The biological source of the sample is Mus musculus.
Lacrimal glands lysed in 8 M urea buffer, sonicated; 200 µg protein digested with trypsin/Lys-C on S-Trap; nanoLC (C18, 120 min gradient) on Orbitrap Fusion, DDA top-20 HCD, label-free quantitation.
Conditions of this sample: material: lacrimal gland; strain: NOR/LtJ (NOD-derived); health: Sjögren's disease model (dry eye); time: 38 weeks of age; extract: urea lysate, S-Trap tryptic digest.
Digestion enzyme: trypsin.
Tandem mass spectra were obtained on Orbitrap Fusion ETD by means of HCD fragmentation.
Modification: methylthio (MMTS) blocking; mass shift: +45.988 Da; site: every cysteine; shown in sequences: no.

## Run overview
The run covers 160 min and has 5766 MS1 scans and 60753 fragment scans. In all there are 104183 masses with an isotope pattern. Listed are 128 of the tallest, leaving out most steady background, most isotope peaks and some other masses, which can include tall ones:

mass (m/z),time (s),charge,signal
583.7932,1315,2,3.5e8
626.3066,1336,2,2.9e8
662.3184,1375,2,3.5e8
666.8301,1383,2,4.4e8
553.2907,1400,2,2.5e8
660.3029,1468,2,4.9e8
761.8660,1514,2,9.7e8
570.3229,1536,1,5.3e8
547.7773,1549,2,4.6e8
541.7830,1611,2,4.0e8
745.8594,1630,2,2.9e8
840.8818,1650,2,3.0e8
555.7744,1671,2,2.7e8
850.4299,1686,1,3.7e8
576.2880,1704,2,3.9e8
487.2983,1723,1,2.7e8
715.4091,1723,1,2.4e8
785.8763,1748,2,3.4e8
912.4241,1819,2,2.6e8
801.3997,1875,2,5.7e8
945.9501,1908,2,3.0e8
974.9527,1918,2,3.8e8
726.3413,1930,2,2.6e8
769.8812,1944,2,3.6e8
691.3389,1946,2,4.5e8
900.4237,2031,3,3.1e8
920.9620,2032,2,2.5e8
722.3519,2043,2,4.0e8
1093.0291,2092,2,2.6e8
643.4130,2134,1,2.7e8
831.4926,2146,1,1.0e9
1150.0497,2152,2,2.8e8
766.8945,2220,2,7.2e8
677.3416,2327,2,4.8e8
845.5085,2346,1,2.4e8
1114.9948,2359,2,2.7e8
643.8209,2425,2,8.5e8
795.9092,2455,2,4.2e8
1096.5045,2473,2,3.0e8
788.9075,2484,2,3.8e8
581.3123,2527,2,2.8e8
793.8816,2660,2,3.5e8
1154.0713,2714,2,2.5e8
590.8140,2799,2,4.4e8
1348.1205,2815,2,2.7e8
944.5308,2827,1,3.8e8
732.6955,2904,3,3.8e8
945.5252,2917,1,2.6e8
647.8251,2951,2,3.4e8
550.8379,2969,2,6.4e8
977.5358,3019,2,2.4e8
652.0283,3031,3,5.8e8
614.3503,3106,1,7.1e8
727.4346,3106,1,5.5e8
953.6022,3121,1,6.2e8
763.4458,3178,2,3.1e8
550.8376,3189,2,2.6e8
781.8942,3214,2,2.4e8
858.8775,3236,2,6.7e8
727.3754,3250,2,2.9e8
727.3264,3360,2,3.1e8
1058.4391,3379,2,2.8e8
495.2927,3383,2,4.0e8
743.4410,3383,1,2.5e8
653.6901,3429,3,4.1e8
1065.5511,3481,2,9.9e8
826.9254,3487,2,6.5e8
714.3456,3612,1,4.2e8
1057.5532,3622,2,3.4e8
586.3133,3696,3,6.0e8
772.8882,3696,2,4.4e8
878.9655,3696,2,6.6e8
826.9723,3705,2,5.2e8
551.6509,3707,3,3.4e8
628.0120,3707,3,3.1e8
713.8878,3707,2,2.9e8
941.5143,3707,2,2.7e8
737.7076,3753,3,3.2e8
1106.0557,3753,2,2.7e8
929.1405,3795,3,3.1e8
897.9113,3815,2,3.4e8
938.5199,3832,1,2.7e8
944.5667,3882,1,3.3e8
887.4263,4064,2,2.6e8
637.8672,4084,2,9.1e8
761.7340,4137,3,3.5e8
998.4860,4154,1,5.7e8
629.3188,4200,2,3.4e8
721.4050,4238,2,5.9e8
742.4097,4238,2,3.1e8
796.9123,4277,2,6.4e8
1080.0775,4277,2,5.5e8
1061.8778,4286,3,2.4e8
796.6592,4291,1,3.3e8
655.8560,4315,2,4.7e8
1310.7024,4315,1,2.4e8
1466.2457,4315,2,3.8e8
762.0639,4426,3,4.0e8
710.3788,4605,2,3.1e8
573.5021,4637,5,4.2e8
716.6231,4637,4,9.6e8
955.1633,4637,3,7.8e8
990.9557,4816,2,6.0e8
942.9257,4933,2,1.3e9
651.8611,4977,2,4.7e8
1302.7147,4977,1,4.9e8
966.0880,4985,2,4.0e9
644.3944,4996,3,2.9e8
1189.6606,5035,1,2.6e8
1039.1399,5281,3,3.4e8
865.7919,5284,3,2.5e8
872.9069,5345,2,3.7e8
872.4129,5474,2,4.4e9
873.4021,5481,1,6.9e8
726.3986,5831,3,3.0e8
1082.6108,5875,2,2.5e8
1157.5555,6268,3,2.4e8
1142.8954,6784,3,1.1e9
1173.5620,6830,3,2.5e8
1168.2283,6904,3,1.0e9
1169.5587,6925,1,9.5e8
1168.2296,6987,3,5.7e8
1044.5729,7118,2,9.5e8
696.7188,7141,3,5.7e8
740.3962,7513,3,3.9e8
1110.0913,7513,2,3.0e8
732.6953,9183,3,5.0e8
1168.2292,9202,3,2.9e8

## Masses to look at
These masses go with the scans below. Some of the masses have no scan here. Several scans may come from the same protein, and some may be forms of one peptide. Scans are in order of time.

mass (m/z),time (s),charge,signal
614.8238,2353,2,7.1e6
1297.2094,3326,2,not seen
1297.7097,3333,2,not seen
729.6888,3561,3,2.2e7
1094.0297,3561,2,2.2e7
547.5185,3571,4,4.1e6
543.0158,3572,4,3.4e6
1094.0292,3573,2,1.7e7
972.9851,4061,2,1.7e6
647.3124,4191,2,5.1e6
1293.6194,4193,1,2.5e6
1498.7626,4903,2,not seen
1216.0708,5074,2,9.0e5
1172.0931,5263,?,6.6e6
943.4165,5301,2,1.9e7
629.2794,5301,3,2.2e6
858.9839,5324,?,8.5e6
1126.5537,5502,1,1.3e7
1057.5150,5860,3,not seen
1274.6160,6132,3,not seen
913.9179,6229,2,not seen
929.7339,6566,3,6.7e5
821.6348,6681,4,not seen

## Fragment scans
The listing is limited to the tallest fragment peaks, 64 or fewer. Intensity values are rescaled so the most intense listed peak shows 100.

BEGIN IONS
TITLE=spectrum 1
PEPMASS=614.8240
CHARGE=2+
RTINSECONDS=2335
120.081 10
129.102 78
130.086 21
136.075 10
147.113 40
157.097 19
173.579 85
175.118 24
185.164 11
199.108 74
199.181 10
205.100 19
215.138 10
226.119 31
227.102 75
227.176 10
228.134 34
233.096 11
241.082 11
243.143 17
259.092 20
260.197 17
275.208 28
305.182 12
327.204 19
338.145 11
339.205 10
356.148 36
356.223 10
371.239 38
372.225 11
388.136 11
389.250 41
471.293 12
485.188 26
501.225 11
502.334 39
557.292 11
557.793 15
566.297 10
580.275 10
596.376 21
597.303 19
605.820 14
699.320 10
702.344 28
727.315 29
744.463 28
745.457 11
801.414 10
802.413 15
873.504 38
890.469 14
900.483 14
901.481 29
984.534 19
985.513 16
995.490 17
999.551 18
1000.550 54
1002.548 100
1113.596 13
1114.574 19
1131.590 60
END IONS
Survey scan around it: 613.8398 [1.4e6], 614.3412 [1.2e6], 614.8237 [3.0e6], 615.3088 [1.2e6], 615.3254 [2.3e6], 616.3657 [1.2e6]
Proposed peptide: PEEEEILNKK
Est. probability: 0.99
Assigned peaks:
129.102  y1-H2O
130.086  y1-NH3
147.113  y1
199.108  a2
199.181  int IL-CO
227.102  b2
227.176  int IL
228.134  int LN
241.082  int EE-H2O
243.143  int NK
259.092  int EE
275.208  y2
356.148  b3
371.239  y3-H2O
372.225  y3-NH3
388.136  int EEE
389.250  y3
485.188  b4
502.334  y4
557.292  y9-H2O^2
557.793  y9-H2O^2+i
566.297  y9^2
605.820  parent-H2O^2
699.320  a6
727.315  b6
744.463  y6
873.504  y7
984.534  y8-H2O
985.513  y8-NH3
1002.548  y8
1131.590  y9

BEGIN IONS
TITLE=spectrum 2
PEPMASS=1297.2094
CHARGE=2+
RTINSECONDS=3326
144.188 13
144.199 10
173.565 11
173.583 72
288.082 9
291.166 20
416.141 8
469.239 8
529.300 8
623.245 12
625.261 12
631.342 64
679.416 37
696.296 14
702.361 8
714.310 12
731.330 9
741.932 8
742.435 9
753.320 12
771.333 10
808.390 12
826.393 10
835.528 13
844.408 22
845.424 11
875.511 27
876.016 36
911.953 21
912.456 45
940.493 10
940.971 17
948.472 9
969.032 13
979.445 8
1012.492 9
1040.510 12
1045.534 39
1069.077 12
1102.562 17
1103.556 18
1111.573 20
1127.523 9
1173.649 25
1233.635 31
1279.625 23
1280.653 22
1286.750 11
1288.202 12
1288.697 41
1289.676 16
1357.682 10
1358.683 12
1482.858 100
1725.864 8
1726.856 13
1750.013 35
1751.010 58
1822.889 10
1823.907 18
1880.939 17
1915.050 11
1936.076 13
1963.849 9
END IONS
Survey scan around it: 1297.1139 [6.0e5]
Proposed peptide: GLLSSAEGEPAVPVLSNHRPPQPLK
Est. probability: 0.90
Assigned peaks:
529.300  b6
679.416  y6
741.932  y13^2
742.435  y13^2+i
826.393  b9-H2O
835.528  y7
844.408  b9
875.511  y16^2
876.016  y16^2+i
1012.492  b11
1111.573  b12
1173.649  y10
1286.750  y11
1288.202  parent-H2O^2
1288.697  parent-NH3^2
1289.676  b14-H2O
1482.858  y13
1750.013  y16
1751.010  y16+i
1936.076  y18

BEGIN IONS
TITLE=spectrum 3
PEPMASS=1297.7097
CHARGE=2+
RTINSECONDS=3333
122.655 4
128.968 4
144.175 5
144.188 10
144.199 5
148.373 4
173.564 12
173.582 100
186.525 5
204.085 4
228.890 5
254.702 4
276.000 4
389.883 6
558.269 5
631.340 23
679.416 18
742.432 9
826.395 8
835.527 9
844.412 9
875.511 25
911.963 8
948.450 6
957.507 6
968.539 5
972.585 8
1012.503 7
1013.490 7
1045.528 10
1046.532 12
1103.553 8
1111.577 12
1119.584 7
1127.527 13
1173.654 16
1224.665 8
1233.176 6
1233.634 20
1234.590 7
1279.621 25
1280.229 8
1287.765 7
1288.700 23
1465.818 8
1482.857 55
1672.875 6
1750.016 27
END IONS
Proposed peptide: GLLSSAEGEPAVPVLSNHRPPQPLK at M+1
Est. probability: 0.90
Assigned peaks:
679.416  y6
826.395  b9-H2O
835.527  y7
844.412  b9
875.511  y16^2
968.539  y18^2
972.585  y8
1012.503  b11
1046.532  b21-NH3^2
1111.577  b12
1173.654  y10
1288.700  parent-NH3^2
1465.818  y13-NH3
1482.857  y13
1750.016  y16

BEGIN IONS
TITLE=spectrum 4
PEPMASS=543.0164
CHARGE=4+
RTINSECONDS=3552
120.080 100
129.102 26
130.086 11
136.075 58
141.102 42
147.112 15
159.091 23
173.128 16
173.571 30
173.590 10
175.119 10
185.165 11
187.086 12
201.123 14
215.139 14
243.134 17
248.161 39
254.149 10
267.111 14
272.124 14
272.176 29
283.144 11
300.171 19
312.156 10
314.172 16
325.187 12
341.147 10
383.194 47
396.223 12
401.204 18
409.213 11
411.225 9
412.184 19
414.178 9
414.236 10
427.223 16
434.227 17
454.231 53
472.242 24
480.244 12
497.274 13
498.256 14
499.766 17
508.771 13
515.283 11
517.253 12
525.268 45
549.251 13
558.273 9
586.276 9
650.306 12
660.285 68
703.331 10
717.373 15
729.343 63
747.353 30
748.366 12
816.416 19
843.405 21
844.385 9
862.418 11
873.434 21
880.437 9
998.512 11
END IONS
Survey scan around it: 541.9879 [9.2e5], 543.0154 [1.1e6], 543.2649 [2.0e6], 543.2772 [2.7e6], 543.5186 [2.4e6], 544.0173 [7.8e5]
Proposed peptide: LWLHHELS[Dehydrated]YFNPTDGETK
Est. probability: 0.75
Alternatives: LWLHHELSYFNPT[Dehydrated]DGETK (prob. 0.05)
The peaks do not settle the modification site.
Assigned peaks for the first candidate:
120.080  immonium F
129.102  y1-H2O
130.086  y1-NH3
136.075  immonium Y
147.112  y1
159.091  immonium W
248.161  y2
272.176  a2
300.171  b2
312.156  int ELS[Dehydrated]
434.227  y4
499.766  b8^2
517.253  int LHHE
549.251  y5
586.276  y10^2
650.306  y6
703.331  b11-NH3^2
729.343  y7-H2O
747.353  y7
816.416  b6
998.512  b8

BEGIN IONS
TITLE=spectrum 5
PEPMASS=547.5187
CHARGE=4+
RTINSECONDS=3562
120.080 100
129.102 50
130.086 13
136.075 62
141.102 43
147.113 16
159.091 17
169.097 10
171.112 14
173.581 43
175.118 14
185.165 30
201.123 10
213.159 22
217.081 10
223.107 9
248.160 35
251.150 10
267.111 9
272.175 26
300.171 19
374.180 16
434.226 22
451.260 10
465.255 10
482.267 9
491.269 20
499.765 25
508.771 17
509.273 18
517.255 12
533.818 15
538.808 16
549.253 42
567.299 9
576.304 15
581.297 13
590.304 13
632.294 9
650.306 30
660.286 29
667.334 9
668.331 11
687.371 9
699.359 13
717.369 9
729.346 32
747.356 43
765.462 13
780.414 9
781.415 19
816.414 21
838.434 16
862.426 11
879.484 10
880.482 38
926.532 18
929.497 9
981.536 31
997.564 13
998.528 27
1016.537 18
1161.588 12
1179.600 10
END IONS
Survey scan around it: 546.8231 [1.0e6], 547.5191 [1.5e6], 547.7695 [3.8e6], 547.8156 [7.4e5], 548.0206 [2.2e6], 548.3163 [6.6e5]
Proposed peptide: LWLHHELSYFNPTDGETK
Est. probability: 0.99
Assigned peaks:
120.080  immonium F
129.102  y1-H2O
130.086  y1-NH3
136.075  immonium Y
147.113  y1
159.091  immonium W
201.123  int LS
217.081  int TD
248.160  y2
251.150  int LH
267.111  int HE
272.175  a2
300.171  b2
374.180  y7^2
434.226  y4
465.255  b7^2
499.765  b8-H2O^2
508.771  b8^2
509.273  b8^2+i
517.255  int LHHE
549.253  y5
581.297  b9-H2O^2
590.304  b9^2
632.294  y6-H2O
650.306  y6
687.371  b5
729.346  y7-H2O
747.356  y7
816.414  b6
929.497  b7
998.528  b8-H2O
1016.537  b8
1161.588  b9-H2O
1179.600  b9

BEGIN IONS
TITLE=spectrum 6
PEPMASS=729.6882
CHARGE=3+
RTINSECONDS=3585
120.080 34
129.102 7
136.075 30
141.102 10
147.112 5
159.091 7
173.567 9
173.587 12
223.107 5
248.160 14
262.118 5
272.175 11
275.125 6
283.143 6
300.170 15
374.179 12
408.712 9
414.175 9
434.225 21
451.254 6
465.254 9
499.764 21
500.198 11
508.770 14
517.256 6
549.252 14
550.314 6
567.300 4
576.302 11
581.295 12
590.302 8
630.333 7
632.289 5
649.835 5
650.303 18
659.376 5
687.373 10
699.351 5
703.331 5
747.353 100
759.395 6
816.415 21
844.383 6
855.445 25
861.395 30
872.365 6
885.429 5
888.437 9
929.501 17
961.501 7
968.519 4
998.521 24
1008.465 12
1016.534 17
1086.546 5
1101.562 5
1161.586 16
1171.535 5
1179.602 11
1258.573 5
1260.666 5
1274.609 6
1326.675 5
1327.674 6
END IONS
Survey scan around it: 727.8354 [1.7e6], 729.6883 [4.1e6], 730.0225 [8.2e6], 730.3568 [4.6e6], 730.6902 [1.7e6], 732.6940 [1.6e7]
Same neutral mass as scan 5, at another charge and at about the same time. Shared peaks include scan 5's b9^2, y1, y2, y4, y5, y6, y7 and y7^2.
Proposed peptide: LWLHHELSYFNPTDGETK
Est. probability: 0.99
Assigned peaks:
120.080  immonium F
129.102  y1-H2O
136.075  immonium Y
147.112  y1
159.091  immonium W
248.160  y2
262.118  int FN
272.175  a2
275.125  int HH
300.170  b2
374.179  y7^2
408.712  b6^2
434.225  y4
465.254  b7^2
499.764  b8-H2O^2
500.198  int PTDGE
508.770  b8^2
517.256  int LHHE
549.252  y5
550.314  b4
581.295  b9-H2O^2
590.302  b9^2
632.289  y6-H2O
650.303  y6
659.376  a5
687.373  b5
747.353  y7
816.415  b6
861.395  y8
929.501  b7
998.521  b8-H2O
1008.465  y9
1016.534  b8
1161.586  b9-H2O
1171.535  y10
1179.602  b9
1326.675  b10
1327.674  b10+i

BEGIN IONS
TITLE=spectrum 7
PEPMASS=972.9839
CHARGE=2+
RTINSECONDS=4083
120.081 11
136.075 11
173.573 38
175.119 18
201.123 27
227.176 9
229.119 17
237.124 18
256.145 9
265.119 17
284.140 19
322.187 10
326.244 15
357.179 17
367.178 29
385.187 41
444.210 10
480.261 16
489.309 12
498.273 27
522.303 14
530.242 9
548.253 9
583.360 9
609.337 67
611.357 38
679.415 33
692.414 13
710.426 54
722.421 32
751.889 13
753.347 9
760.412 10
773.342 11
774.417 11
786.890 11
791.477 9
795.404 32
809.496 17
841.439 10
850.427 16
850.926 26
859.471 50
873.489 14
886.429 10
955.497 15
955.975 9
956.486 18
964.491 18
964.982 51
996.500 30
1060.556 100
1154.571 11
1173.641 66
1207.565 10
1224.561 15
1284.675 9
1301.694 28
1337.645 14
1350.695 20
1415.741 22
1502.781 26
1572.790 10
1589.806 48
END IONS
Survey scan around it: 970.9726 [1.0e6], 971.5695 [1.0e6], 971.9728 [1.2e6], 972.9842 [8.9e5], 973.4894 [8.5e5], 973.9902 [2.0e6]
Proposed peptide: TYITDPVSAPCAPPLQPK at M+1
Est. probability: 0.45
Assigned peaks:
136.075  immonium Y
237.124  a2
265.119  b2
679.415  y6
996.500  y9
1154.571  y11
1350.695  y13

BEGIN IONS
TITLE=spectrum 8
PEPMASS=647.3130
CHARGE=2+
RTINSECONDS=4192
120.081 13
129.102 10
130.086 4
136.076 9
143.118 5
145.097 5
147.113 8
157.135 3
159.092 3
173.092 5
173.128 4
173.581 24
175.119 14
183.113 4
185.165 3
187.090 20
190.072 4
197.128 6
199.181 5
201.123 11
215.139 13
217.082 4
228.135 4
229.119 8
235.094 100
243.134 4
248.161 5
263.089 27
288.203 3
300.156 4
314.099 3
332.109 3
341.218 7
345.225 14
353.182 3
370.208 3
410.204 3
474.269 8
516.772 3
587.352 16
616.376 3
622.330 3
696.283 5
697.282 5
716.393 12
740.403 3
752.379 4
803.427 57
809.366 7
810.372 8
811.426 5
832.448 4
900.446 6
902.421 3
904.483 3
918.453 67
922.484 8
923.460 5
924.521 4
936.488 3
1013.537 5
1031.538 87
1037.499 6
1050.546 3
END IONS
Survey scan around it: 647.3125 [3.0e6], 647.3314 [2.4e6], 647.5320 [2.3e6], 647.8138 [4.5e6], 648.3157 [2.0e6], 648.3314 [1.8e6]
Proposed peptide: CILDSELEGIR
Est. probability: 0.99
Assigned peaks:
175.119  y1
201.123  int LD-CO
215.139  int EL-CO
217.082  int SE
229.119  int LD
235.094  a2
243.134  int EL
263.089  b2
288.203  y2
300.156  int LEG
314.099  int DSE-H2O
332.109  int DSE
345.225  y3
474.269  y4
587.352  y5
716.393  y6
803.427  y7
900.446  y8-H2O
918.453  y8
1013.537  y9-H2O
1031.538  y9

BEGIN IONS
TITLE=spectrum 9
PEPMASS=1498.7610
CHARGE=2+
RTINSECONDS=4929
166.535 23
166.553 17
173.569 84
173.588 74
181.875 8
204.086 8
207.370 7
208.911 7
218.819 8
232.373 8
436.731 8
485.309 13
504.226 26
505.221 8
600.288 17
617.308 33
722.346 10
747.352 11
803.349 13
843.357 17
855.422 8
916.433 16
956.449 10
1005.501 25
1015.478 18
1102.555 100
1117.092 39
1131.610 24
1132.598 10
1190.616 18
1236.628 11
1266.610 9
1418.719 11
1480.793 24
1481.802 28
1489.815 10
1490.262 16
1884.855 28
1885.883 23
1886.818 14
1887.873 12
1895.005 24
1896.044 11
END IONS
Proposed peptide: NFQNIFPPSATLHLSNIPPSVTMDDLK
Est. probability: 0.60
Assigned peaks:
504.226  b4
600.288  b5-NH3
617.308  b5
722.346  y6
747.352  b6-NH3
1005.501  y9
1102.555  y10
1117.092  y21^2
1190.616  y22^2
1490.262  parent-NH3^2
1895.005  b17

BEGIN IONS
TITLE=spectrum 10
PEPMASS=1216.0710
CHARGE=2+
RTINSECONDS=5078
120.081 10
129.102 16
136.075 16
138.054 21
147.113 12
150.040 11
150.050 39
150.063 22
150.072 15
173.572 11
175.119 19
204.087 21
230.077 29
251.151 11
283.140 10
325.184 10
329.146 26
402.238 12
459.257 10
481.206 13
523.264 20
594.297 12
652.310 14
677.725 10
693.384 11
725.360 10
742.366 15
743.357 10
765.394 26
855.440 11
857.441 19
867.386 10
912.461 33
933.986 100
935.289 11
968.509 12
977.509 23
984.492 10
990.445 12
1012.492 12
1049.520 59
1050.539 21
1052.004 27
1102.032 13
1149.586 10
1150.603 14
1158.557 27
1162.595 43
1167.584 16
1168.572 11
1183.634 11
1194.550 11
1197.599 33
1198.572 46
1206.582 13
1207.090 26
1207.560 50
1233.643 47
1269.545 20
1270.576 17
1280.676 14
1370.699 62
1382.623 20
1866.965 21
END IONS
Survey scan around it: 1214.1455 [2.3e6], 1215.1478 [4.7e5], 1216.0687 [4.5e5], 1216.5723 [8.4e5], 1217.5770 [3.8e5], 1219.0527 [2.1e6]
Proposed peptide: DNVCSPGGATIHALHFLESGGFR
Est. probability: 0.99
Assigned peaks:
120.081  immonium F
175.119  y1
230.077  b2
251.151  int IH
283.140  int PGGA
329.146  b3
523.264  y5
652.310  y6
765.394  y7
912.461  y8
933.986  y18^2
977.509  y19^2
1049.520  y9
1052.004  y20^2
1158.557  y22^2
1162.595  y10
1207.560  parent-NH3^2
1233.643  y11
1269.545  b13
1370.699  y12
1382.623  b14
1866.965  y18

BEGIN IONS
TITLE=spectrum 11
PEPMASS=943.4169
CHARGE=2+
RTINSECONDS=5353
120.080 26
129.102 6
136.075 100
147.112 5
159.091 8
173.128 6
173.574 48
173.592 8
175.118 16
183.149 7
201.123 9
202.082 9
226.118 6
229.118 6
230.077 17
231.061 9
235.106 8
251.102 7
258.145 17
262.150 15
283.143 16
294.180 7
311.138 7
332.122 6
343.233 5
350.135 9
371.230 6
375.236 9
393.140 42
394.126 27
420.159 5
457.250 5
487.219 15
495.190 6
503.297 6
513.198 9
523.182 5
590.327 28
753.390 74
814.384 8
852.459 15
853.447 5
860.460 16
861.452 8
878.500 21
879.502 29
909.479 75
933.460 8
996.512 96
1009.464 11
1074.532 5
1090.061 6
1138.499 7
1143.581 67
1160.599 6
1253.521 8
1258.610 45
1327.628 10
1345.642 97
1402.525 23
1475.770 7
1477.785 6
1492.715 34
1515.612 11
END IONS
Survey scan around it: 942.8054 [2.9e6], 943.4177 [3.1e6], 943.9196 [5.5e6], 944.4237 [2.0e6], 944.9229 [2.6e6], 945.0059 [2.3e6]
Proposed peptide: SLGLICDECPIGYTGPR
Est. probability: 0.99
Assigned peaks:
136.075  immonium Y
173.128  a2
175.118  y1
201.123  b2
258.145  b3
343.233  a4
371.230  b4
860.460  y8
1009.464  y9
1138.499  y10
1253.521  y11
1402.525  y12
1515.612  y13

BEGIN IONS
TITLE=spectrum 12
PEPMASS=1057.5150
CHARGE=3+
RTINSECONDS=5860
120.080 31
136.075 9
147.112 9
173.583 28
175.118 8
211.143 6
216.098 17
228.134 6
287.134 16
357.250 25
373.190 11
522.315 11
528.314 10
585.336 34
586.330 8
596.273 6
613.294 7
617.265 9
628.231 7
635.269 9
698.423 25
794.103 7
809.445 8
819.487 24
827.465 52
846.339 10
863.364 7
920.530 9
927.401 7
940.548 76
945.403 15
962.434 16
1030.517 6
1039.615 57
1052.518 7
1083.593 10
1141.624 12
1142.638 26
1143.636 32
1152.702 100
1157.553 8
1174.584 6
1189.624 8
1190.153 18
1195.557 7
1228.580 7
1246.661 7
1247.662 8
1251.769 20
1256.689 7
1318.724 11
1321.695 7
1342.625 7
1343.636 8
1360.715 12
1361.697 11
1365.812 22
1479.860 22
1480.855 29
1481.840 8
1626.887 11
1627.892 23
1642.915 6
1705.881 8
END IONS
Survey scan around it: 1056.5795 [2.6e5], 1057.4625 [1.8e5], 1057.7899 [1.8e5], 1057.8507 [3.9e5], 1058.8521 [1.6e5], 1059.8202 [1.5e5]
Proposed peptide: SQAFLEMASEEAAVTMINYYTPVTPHLR at M+1
Est. probability: 0.85
Assigned peaks:
120.080  immonium F
136.075  immonium Y
175.118  y1
216.098  b2
287.134  b3
522.315  y4
819.487  y7
920.530  y8
1083.593  y9
1246.661  y10
1247.662  y10+i
1360.715  y11
1705.881  y14

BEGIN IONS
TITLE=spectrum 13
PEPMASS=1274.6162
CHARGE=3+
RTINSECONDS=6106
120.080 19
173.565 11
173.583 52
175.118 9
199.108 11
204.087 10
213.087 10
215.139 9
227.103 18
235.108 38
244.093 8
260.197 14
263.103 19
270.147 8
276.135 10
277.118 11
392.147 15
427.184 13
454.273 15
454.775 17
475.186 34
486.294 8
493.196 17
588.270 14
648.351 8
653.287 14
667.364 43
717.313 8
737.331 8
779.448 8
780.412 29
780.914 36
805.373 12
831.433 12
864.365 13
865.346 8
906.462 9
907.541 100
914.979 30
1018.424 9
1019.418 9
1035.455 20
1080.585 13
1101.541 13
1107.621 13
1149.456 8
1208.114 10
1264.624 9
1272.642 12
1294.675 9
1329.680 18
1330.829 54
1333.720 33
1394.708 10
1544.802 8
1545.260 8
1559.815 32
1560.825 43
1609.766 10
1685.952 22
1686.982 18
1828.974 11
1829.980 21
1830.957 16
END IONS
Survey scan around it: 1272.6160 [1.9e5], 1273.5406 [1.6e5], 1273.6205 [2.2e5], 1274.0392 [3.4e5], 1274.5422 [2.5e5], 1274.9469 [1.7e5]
Proposed peptide: DFETLENWMLQTLNEEPATPEPEAEPPRAPELK
Est. probability: 0.90
Assigned peaks:
120.080  immonium F
199.108  int TP
215.139  int TL
227.103  int EP
235.108  a2
244.093  int EN
260.197  y2
263.103  b2
270.147  int PAT
277.118  int FE
392.147  b3
427.184  int EEPA
454.273  y8^2
454.775  y8^2+i
475.186  b4-H2O
486.294  y4
493.196  b4
588.270  b5-H2O
648.351  int PPRAPE
667.364  y12^2
717.313  b6-H2O
780.412  y14^2
780.914  y14^2+i
906.462  y17-NH3^2
907.541  y8
914.979  y17^2
1018.424  b8-NH3
1035.455  b8
1107.621  y10
1149.456  b9-NH3
1208.114  y22^2
1333.720  y12
1559.815  y14
1560.825  y14+i

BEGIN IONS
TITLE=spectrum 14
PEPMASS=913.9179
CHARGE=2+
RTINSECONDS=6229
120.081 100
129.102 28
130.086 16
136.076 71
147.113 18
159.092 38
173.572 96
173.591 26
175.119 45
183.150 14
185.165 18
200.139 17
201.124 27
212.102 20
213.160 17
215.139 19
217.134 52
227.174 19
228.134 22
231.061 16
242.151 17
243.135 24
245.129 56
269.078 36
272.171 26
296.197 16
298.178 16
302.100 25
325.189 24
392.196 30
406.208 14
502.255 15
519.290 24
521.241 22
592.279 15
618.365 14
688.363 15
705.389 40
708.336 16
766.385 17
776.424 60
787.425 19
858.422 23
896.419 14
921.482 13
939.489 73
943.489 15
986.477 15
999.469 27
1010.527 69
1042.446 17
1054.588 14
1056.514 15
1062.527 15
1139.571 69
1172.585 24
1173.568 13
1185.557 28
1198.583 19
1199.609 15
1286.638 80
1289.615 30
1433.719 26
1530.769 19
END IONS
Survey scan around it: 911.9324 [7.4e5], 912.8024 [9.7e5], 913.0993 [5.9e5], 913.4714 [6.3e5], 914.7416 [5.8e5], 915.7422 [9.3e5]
Proposed peptide: CFPFFEAYASVLSGSR
Est. probability: 0.99
Assigned peaks:
120.081  immonium F
136.076  immonium Y
175.119  y1
185.165  int VL-CO
201.124  int LS
213.160  int VL
245.129  y2-NH3
269.078  a2
392.196  int FPF
406.208  y4
502.255  y5-NH3
519.290  y5
521.241  int PFFE
592.279  int PFFEA
618.365  y6
688.363  y7-NH3
705.389  y7
776.424  y8
921.482  y9-H2O
939.489  y9
1010.527  y10
1139.571  y11
1286.638  y12
1433.719  y13
1530.769  y14

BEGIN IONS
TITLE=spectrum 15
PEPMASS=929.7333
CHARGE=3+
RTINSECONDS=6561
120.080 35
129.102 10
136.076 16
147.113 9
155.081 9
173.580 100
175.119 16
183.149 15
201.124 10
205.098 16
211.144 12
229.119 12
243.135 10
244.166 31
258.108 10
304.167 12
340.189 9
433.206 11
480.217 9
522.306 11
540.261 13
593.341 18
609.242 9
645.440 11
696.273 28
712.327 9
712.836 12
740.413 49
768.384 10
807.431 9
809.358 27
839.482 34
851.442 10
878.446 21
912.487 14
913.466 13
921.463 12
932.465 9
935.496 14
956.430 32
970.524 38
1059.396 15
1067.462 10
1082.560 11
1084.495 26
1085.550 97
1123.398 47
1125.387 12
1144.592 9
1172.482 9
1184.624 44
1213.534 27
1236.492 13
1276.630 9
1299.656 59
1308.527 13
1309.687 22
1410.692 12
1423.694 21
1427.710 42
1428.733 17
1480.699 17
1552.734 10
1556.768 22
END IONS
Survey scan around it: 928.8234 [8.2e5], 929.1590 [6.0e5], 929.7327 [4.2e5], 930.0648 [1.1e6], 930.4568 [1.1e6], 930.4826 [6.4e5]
Proposed peptide: AIHM[Oxidation]ALDCCGIAGPLEQFISDTCPK
Est. probability: 0.99
Assigned peaks:
120.080  immonium F
129.102  y1-H2O
147.113  y1
244.166  y2
340.189  int PLE
540.261  b5
609.242  y5
696.273  y6
712.327  y12^2
768.384  b7
809.358  y7
956.430  y8
1059.396  y19-NH3^2
1067.462  y9-NH3
1084.495  y9
1123.398  b10
1172.482  b11-CH4SO
1213.534  y10
1236.492  b11
1423.694  y12
1480.699  y13

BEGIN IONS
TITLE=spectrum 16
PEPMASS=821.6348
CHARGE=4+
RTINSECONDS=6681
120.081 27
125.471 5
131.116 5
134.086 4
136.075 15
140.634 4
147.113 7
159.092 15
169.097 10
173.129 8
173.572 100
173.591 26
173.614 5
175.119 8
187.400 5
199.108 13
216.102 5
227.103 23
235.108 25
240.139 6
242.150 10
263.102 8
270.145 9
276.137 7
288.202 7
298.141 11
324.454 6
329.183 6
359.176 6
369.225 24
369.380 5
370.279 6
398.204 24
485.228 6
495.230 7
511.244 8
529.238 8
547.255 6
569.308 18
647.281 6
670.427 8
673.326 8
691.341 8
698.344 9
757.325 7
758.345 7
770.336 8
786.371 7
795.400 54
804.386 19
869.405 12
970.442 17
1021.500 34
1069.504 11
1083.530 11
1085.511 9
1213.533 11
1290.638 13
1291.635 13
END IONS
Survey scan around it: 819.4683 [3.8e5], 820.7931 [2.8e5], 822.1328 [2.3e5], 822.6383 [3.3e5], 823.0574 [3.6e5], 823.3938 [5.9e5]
Compared with scan 13, this peptide measures about 538.32 Da lighter. Shared peaks include scan 13's b2. Shifted by that mass, divided by the ion's charge: scan 13's y8 to 369.225 (y3 here), y10 to 569.308 (y5 here), y12 to 795.400 (y7 here), y12^2 to 398.204 (y7^2 here), y14 to 1021.500 (y9 here).
Proposed peptide: DFETLENWMLQTLNEEPATPEPEAEPPR
Est. probability: 0.90
Assigned peaks:
120.081  immonium F
159.092  immonium W
175.119  y1
235.108  a2
263.102  b2
270.145  int PAT
298.141  int EPA
329.183  int TLN
369.225  y3
398.204  y7^2
511.244  y9^2
569.308  y5
698.344  y6
795.400  y7
1021.500  y9
1290.638  y12
1291.635  y12+i

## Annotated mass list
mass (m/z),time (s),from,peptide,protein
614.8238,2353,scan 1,PEEEEILNKK,Rps8
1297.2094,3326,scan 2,GLLSSAEGEPAVPVLSNHRPPQPLK,Ca1
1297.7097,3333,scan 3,GLLSSAEGEPAVPVLSNHRPPQPLK at M+1,Ca1
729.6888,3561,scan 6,LWLHHELSYFNPTDGETK,Scgb2b3
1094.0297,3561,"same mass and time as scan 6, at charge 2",LWLHHELSYFNPTDGETK,Scgb2b3
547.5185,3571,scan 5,LWLHHELSYFNPTDGETK,Scgb2b3
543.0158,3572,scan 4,LWLHHELS[Dehydrated]YFNPTDGETK (uncertain),"Scgb2b3, if the peptide is right"
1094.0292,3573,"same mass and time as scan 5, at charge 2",LWLHHELSYFNPTDGETK,Scgb2b3
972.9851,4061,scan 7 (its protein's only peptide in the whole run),TYITDPVSAPCAPPLQPK at M+1 (only a guess),"Lpp, if the peptide is right (rests on one peptide)"
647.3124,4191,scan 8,CILDSELEGIR,Gcat
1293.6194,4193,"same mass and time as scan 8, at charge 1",CILDSELEGIR,Gcat
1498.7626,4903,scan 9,NFQNIFPPSATLHLSNIPPSVTMDDLK (uncertain),"Ptbp3, if the peptide is right"
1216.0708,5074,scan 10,DNVCSPGGATIHALHFLESGGFR,Pycr2
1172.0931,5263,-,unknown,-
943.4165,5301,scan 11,SLGLICDECPIGYTGPR,Lama2
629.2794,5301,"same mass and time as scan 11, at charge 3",SLGLICDECPIGYTGPR,Lama2
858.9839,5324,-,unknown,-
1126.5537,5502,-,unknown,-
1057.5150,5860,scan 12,SQAFLEMASEEAAVTMINYYTPVTPHLR at M+1,Ptbp3
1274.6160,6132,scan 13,DFETLENWMLQTLNEEPATPEPEAEPPRAPELK,Txndc5
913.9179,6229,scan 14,CFPFFEAYASVLSGSR,Scgb2b7
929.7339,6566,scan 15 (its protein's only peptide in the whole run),AIHM[Oxidation]ALDCCGIAGPLEQFISDTCPK,Cd9 (rests on one peptide)
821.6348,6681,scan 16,DFETLENWMLQTLNEEPATPEPEAEPPR,Txndc5

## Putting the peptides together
- Scans 13 and 16: 2 peptides of Thioredoxin domain-containing protein 5 (Txndc5, Q91W90). These scans cover residues 142-174 of its 417 residues.